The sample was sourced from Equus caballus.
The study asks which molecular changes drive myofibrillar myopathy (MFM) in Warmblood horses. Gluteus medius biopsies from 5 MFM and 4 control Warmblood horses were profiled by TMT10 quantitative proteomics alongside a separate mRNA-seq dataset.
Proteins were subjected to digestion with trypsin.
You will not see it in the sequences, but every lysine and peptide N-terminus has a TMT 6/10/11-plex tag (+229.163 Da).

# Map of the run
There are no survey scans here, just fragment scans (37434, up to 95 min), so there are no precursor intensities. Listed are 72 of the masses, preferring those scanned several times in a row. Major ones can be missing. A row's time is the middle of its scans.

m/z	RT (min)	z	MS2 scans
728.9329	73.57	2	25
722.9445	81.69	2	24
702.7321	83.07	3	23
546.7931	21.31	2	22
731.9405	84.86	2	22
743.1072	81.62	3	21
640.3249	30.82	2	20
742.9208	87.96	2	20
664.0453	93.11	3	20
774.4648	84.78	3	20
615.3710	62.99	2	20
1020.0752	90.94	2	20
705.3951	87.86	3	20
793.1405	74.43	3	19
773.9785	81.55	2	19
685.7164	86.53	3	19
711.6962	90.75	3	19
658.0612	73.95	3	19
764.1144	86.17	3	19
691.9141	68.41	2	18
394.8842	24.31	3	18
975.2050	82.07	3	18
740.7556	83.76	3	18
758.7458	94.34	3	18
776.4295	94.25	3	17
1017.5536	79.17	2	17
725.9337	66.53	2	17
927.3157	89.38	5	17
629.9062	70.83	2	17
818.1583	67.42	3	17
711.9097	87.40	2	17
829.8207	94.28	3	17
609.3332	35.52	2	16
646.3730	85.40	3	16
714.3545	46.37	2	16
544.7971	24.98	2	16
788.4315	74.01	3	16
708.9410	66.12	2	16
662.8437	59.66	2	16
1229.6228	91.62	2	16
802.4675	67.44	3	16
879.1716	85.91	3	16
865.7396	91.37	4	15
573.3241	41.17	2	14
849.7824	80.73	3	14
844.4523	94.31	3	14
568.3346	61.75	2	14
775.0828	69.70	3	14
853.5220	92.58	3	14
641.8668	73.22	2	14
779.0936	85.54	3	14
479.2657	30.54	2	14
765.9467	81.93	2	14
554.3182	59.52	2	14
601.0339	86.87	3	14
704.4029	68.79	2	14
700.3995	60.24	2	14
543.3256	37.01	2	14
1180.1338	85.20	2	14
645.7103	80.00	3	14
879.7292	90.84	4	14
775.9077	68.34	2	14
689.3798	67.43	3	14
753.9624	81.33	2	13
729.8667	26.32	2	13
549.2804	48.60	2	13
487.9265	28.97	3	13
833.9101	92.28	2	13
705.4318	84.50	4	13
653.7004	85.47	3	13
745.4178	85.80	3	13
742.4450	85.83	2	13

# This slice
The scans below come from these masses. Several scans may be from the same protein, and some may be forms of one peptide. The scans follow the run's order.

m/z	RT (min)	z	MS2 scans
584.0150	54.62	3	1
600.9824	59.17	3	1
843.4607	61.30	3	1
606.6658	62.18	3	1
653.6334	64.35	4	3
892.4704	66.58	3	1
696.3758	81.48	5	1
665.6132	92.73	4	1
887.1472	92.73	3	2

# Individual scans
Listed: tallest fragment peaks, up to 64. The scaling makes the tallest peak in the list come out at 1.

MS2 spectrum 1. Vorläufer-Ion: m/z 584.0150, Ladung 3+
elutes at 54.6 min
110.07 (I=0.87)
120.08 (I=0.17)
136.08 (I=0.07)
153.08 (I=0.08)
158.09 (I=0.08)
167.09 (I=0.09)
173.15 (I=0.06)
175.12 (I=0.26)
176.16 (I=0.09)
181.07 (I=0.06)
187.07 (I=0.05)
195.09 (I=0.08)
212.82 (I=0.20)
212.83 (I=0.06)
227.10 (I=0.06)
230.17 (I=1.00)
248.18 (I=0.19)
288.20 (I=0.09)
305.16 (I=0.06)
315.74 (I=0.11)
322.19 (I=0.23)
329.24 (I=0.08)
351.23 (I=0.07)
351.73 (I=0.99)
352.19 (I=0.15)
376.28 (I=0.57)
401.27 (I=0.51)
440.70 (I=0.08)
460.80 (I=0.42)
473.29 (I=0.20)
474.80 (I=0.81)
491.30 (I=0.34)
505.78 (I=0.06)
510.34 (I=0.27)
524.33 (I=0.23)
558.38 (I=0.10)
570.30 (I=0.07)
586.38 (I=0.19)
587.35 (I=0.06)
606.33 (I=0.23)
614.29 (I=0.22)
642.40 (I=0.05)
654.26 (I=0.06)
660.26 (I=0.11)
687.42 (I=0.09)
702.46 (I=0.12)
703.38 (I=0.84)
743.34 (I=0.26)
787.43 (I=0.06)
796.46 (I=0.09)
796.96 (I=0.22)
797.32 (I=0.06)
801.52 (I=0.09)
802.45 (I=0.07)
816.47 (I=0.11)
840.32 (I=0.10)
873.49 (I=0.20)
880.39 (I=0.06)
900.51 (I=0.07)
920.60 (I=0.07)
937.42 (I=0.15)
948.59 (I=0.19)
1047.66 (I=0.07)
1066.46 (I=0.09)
Identified fragments:
mz,ion
376.28,y1
491.30,y2
606.33,y3
703.38,y4
352.19,y4(2+)
802.45,y5
702.46,b2
351.73,b2(2+)
801.52,b3
401.27,b3(2+)
948.59,b4
474.80,b4(2+)
1047.66,b5
524.33,b5(2+)
473.29,y2-H2O
920.60,a4
120.08,F immonium
230.17,whole tag
Best candidate: KDVFVPDDK (near certain)
Likely interfering peptide: VSGLTEGHEYEFR, charge 3, m/z 584.96; its peaks: y1 175.12, y2 322.19, b4 586.38, y4 614.29, b5 687.42, y5 743.34, b6 816.47, b7 873.49, y6 880.39, y7 937.42, y8 1066.46

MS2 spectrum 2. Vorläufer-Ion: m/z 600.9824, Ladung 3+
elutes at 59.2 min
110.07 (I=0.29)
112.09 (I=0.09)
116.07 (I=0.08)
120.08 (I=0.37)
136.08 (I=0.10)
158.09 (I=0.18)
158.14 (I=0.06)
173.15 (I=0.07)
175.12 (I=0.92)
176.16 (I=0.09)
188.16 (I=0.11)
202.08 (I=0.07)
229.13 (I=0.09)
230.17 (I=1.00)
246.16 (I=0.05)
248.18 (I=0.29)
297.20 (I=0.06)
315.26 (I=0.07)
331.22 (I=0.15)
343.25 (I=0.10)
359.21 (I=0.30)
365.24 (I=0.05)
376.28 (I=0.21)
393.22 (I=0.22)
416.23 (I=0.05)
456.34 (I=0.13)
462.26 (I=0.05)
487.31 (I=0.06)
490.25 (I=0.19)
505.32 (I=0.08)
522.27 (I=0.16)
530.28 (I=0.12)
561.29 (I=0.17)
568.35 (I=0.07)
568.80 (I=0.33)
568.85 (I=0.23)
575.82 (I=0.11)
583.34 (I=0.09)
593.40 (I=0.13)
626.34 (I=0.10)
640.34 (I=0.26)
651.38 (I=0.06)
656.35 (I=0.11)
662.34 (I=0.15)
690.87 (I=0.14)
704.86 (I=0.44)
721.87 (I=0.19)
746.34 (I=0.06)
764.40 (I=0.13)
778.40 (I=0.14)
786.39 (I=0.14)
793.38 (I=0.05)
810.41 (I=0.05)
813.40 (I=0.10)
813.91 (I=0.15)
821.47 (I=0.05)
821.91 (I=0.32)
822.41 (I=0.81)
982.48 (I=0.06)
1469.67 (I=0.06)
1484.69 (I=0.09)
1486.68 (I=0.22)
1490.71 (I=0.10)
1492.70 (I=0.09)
Identified fragments:
mz,ion
175.12,y1
246.16,y2
393.22,y3
522.27,y4
656.35,y9(2+)
721.87,y10(2+)
359.21,b1
490.25,b2
561.29,b3
662.34,b4
793.38,b5
575.82,b6(2+)
640.34,b7(2+)
704.86,b8(2+)
778.40,b9(2+)
158.09,y1-NH3
229.13,y2-NH3
331.22,a1
462.26,a2
487.31,internal-KE
112.09,R-NH3 immonium
120.08,F immonium
230.17,whole tag
Best candidate: EMATMKEEFAR (near certain)

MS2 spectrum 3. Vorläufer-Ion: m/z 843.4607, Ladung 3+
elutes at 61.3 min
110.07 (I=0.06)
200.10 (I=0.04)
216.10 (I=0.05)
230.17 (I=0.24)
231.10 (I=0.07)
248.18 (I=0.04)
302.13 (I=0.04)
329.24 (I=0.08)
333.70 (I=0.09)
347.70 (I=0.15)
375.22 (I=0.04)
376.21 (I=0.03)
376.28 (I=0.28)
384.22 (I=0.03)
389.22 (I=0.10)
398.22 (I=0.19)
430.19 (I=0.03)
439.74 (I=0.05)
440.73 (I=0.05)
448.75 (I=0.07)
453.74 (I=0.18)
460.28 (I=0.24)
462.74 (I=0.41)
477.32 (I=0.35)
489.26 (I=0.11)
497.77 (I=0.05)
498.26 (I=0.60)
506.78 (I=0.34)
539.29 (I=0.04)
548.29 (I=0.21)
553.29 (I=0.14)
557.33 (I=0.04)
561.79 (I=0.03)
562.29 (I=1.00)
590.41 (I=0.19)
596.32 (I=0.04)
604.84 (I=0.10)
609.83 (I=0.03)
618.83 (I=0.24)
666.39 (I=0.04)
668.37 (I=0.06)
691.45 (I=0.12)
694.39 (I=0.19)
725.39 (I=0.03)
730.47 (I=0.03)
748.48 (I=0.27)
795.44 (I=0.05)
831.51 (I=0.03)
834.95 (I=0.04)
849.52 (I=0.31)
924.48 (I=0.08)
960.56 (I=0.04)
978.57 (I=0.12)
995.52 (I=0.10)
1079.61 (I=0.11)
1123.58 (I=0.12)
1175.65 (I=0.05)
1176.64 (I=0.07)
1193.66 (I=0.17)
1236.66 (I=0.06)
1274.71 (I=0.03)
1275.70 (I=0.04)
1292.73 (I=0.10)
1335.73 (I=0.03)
Identified fragments:
mz,ion
376.28,y1
477.32,y2
590.41,y3
691.45,y4
748.48,y5
849.52,y6
978.57,y7
1079.61,y8
1193.66,y9
1292.73,y10
329.24,b1
460.28,b2
557.33,b3
694.39,b4
347.70,b4(2+)
795.44,b5
398.22,b5(2+)
924.48,b6
462.74,b6(2+)
995.52,b7
498.26,b7(2+)
1123.58,b8
562.29,b8(2+)
1236.66,b9
618.83,b9(2+)
1335.73,b10
668.37,b10(2+)
725.39,b11(2+)
730.47,y5-H2O
831.51,y6-H2O
960.56,y7-H2O
1175.65,y9-H2O
1176.64,y9-NH3
1274.71,y10-H2O
1275.70,y10-NH3
389.22,b5-H2O(2+)
453.74,b6-H2O(2+)
489.26,b7-H2O(2+)
553.29,b8-H2O(2+)
609.83,b9-H2O(2+)
666.39,a4
200.10,internal-AQ
216.10,internal-NT
231.10,internal-TE
302.13,internal-TEA
430.19,internal-TEAQ
110.07,H immonium
230.17,whole tag
Best candidate: VMPHTEAQIVNTETGTLTK (near certain)

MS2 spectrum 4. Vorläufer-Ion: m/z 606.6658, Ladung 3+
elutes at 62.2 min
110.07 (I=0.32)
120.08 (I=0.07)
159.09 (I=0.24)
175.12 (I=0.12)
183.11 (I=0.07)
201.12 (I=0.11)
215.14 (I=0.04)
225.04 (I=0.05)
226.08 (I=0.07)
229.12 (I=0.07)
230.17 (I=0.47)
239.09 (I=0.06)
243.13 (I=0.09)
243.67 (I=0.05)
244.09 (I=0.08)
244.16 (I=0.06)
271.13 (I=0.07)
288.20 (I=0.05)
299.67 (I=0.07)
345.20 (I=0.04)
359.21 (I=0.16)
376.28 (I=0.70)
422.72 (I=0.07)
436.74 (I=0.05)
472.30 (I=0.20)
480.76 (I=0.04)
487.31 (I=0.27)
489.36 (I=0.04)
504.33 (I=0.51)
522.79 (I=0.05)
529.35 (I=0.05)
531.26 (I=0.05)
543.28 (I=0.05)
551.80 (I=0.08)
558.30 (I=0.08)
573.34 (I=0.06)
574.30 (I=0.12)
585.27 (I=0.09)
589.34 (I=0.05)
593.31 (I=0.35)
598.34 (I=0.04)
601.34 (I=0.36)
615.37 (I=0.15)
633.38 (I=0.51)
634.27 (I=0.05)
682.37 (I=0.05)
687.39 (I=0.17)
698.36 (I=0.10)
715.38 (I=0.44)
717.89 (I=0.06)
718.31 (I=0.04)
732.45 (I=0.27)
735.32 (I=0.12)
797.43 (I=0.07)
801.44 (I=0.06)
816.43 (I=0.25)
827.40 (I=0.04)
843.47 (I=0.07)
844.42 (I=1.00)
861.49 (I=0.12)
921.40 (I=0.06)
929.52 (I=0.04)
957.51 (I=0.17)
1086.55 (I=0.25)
Identified fragments:
mz,ion
376.28,y1
504.33,y2
633.38,y3
732.45,y4
861.49,y5
359.21,b1
472.30,b2
601.34,b3
715.38,b4
844.42,b5
957.51,b6
1086.55,b7
487.31,y2-NH3
244.16,y2-NH3(2+)
615.37,y3-H2O
843.47,y5-H2O
698.36,b4-NH3
827.40,b5-NH3
573.34,a3
687.39,a4
816.43,a5
929.52,a6
201.12,internal-EV-CO
215.14,internal-LE-CO
226.08,internal-EN-H2O
229.12,internal-EV
243.13,internal-LE
244.09,internal-EN
230.17,whole tag
Best candidate: ELENELEVEQK (near certain)

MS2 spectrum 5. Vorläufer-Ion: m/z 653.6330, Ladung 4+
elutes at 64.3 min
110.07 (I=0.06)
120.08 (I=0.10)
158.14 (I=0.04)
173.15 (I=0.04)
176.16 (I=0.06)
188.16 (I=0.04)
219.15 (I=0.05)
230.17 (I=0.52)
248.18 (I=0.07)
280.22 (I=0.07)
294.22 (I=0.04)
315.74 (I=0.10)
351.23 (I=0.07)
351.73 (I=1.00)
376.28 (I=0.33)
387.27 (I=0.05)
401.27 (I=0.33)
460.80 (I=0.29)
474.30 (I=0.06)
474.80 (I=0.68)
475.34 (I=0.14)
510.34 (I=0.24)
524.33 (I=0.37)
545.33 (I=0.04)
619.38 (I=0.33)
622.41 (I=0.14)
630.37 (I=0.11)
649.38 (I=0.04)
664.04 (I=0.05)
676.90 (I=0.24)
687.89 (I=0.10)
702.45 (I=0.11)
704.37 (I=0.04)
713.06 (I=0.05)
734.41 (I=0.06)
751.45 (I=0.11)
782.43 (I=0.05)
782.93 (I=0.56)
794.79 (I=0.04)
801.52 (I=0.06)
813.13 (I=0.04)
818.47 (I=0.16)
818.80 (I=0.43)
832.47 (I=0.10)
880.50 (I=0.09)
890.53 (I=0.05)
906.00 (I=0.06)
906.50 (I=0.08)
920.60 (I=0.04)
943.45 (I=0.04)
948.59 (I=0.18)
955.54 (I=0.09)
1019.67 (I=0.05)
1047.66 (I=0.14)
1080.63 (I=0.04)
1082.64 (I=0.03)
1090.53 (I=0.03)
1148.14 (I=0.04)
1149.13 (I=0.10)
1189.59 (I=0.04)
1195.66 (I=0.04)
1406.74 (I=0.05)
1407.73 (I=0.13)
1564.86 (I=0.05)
Relative to scan 1, the neutral mass is about 861.48 Da heavier. Shared peaks include scan 1's b2(2+), b3, b3(2+), b4, b4(2+), b5, b5(2+) and y1. Moved by the same mass, divided by the ion's charge: that scan's y4 to 1564.86 (y9 here), y4(2+) to 782.93 (y9(2+) here).
Identified fragments:
mz,ion
376.28,y1
475.34,y2
622.41,y3
751.45,y4
880.50,y5
619.38,y6(2+)
676.90,y7(2+)
734.41,y8(2+)
1564.86,y9
782.93,y9(2+)
832.47,y10(2+)
906.00,y11(2+)
955.54,y12(2+)
294.22,b1(2+)
702.45,b2
351.73,b2(2+)
801.52,b3
401.27,b3(2+)
948.59,b4
474.80,b4(2+)
1047.66,b5
524.33,b5(2+)
630.37,b7(2+)
687.89,b8(2+)
664.04,b11(3+)
713.06,b12(3+)
920.60,a4
1019.67,a5
649.38,p-NH3(4+)
943.45,internal-PDDKEE
120.08,F immonium
230.17,whole tag
906.50,y11(2+) M+1
Best candidate: KDVFVPDDKEEFVK (near certain)

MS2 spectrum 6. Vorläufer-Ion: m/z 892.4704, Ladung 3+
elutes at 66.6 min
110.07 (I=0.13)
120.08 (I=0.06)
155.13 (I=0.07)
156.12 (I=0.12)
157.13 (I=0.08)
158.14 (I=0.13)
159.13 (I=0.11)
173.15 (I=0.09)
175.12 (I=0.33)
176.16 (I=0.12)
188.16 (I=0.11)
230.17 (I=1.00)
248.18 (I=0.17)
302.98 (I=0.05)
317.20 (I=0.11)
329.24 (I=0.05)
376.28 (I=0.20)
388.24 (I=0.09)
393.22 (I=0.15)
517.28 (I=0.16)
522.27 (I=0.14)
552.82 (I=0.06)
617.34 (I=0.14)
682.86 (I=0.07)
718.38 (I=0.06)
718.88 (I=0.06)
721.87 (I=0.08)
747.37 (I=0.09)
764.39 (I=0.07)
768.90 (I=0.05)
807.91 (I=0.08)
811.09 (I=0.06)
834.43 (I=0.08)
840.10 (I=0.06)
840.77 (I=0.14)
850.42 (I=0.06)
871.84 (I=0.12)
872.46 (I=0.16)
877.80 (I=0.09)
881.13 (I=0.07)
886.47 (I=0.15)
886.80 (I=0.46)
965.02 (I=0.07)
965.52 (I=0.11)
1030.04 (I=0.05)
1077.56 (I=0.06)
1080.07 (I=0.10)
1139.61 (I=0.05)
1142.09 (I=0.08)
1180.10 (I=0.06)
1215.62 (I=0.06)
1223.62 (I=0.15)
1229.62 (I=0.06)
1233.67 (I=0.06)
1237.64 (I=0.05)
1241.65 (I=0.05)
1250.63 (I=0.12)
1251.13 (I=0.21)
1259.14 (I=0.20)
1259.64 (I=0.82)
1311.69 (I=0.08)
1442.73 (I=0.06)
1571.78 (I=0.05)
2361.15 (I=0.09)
Compared with scan 2, the neutral mass is about 874.46 Da heavier. Shared peaks include scan 2's y1, y3, y4 and y10(2+). Shifted by that mass, divided by the ion's charge: that scan's b1 to 1233.67 (b7 here), b8(2+) to 1142.09 (b14(2+) here), b9(2+) to 1215.62 (b15(2+) here).
Identified fragments:
mz,ion
175.12,y1
393.22,y3
522.27,y4
1139.61,y7
1311.69,y9
1442.73,y10
721.87,y10(2+)
1571.78,y11
965.02,y12(2+)
1080.07,y14(2+)
1180.10,y16(2+)
317.20,b1
388.24,b2
517.28,b3
747.37,b5
552.82,b6(2+)
1233.67,b7
617.34,b7(2+)
682.86,b8(2+)
718.38,b9(2+)
768.90,b10(2+)
834.43,b11(2+)
1142.09,b14(2+)
1215.62,b15(2+)
1223.62,y8-NH3
886.47,p-H2O(3+)
886.80,p-NH3(3+)
120.08,F immonium
230.17,whole tag
718.88,b9(2+) M+1
965.52,y12(2+) M+1
Best candidate: SAETEKEMATMKEEFAR (near certain)

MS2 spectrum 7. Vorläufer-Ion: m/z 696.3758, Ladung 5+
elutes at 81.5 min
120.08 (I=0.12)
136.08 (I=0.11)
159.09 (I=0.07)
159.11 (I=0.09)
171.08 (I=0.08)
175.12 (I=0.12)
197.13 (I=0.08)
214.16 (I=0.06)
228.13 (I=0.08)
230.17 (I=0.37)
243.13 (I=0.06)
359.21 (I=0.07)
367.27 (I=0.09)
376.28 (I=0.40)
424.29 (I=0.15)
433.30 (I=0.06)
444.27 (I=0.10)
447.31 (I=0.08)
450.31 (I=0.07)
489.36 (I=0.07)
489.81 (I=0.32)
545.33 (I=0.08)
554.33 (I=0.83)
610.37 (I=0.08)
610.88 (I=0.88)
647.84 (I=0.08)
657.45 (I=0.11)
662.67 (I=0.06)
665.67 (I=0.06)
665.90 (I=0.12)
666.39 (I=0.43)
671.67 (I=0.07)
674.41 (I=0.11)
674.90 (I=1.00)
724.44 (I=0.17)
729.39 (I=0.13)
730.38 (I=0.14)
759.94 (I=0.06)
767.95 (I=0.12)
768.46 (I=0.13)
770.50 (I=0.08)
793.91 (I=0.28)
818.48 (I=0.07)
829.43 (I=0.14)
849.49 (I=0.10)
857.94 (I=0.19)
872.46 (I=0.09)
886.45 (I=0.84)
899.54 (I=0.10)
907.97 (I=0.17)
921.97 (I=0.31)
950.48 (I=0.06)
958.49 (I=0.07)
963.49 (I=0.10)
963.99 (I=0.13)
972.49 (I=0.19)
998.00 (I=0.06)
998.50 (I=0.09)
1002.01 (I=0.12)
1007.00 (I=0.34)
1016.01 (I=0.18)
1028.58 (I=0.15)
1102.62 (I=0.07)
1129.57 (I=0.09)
Identified fragments:
mz,ion
376.28,y1
367.27,y2(2+)
424.29,y3(2+)
489.81,y4(2+)
554.33,y5(2+)
610.88,y6(2+)
674.90,y7(2+)
724.44,y8(2+)
767.95,y9(2+)
818.48,y10(2+)
359.21,b1
730.38,b4
729.39,b10(2+)
793.91,b11(2+)
829.43,b12(2+)
857.94,b13(2+)
886.45,b14(2+)
921.97,b15(2+)
972.49,b16(2+)
1016.01,b17(2+)
1129.57,b19(2+)
545.33,y5-H2O(2+)
665.90,y7-H2O(2+)
666.39,y7-NH3(2+)
963.49,b16-H2O(2+)
1007.00,b17-H2O(2+)
228.13,internal-VQ
243.13,internal-LE
230.17,whole tag
768.46,y9(2+) M+1
963.99,b16-H2O(2+) M+1
Best candidate: ELEEISERLEEAGGATSVQIEMNKK (near certain)

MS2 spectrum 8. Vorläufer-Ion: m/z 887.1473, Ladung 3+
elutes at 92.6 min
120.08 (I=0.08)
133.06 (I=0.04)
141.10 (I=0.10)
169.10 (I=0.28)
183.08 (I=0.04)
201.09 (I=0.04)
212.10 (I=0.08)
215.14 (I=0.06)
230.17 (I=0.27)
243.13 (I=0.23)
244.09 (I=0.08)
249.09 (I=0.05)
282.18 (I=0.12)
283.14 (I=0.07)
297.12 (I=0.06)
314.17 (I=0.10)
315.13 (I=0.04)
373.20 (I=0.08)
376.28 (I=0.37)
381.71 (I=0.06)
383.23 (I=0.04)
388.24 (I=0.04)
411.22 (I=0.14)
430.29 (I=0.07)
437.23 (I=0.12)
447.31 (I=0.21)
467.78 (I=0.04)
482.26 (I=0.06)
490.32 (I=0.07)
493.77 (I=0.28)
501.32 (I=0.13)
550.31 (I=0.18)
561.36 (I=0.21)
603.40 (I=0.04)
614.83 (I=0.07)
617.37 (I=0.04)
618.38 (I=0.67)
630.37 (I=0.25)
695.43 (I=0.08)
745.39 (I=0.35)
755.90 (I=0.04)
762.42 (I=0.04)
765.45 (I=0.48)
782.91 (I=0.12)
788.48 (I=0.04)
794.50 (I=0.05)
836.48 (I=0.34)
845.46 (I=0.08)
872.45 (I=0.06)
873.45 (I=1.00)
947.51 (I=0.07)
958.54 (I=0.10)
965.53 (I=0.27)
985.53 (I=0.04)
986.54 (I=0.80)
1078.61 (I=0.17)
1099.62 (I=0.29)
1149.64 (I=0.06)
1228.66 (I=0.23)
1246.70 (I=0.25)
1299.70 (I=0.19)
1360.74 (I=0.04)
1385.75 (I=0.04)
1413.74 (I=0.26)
Identified fragments:
mz,ion
376.28,y1
447.31,y2
561.36,y3
618.38,y4
765.45,y5
383.23,y5(2+)
836.48,y6
965.53,y7
1078.61,y8
1149.64,y9
1246.70,y10
1360.74,y11
388.24,b2
501.32,b3
630.37,b4
745.39,b5
873.45,b6
986.54,b7
1099.62,b8
1228.66,b9
1299.70,b10
1413.74,b11
430.29,y2-NH3
947.51,y7-H2O
845.46,a6
958.54,a7
1385.75,a11
141.10,internal-PA-CO
169.10,internal-PA
183.08,internal-EA-H2O
201.09,internal-EA
212.10,internal-NP
215.14,internal-TL
243.13,internal-LE
244.09,internal-DQ
282.18,internal-PAL
283.14,internal-ANP
297.12,internal-EAN-H2O
314.17,internal-IEA
315.13,internal-EAN
411.22,internal-PALE
482.26,internal-PALEA
120.08,F immonium
230.17,whole tag
Best candidate: GTLEDQIIEANPALEAFGNAK (near certain)

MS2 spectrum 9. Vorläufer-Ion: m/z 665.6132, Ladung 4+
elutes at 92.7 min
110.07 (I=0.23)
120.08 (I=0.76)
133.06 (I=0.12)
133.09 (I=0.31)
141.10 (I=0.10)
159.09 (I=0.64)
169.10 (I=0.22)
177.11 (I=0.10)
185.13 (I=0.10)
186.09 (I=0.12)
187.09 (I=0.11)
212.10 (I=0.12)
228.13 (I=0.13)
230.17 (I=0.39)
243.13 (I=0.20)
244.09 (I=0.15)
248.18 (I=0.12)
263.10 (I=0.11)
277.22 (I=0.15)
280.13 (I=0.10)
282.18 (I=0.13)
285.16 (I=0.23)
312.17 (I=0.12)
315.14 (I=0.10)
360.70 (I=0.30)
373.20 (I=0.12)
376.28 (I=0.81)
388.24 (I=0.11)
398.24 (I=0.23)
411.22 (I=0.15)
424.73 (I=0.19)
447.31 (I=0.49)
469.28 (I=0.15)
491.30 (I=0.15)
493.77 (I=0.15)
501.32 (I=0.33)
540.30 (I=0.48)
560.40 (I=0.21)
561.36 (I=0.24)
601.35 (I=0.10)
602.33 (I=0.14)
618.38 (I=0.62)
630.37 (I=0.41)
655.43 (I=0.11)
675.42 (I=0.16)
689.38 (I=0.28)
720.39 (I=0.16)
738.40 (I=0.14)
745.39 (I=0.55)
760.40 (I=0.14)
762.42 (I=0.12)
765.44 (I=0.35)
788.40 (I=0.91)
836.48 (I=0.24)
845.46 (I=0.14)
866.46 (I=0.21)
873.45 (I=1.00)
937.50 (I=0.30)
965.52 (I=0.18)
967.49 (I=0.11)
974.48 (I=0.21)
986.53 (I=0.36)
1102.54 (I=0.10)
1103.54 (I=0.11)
Same neutral mass as scan 8, at another charge and at about the same time. The peaks in common include that scan's b7, y1, y2, y3, y4, y5, y6 and y7.
Identified fragments:
mz,ion
376.28,y1
447.31,y2
561.36,y3
618.38,y4
765.44,y5
836.48,y6
965.52,y7
388.24,b2
501.32,b3
630.37,b4
745.39,b5
873.45,b6
986.53,b7
601.35,y4-NH3
845.46,a6
141.10,internal-PA-CO
169.10,internal-PA
185.13,internal-AL
186.09,internal-AN
212.10,internal-NP
243.13,internal-LE
244.09,internal-DQ
282.18,internal-PAL
411.22,internal-PALE
120.08,F immonium
230.17,whole tag
Best candidate: GTLEDQIIEANPALEAFGNAK (very likely) or GTLEDQIISANPLLEAFGNAK (long shot)
More than one peptide fits the precursor and some of the fragments.

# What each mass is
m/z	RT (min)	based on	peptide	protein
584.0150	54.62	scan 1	KDVFVPDDK	MYH7
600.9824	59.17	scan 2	EMATMKEEFAR	MYH7
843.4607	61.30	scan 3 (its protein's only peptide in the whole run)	VMPHTEAQIVNTETGTLTK	ACSF2 (rests on one peptide)
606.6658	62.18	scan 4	ELENELEVEQK	MYH7
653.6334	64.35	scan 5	KDVFVPDDKEEFVK	MYH7
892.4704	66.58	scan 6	SAETEKEMATMKEEFAR	MYH7
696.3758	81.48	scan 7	ELEEISERLEEAGGATSVQIEMNKK	MYH7
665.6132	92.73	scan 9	GTLEDQIIEANPALEAFGNAK	MYH7
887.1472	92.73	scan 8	GTLEDQIIEANPALEAFGNAK	MYH7

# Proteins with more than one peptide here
- Scans 1, 2, 4, 5, 6, 7, 8 and 9: 7 peptides of Myosin-7 (MYH7, Q8MJU9). These scans cover residues 35-48, 214-234, 842-858, 1142-1166 and 1821-1831 of its 1935 residues.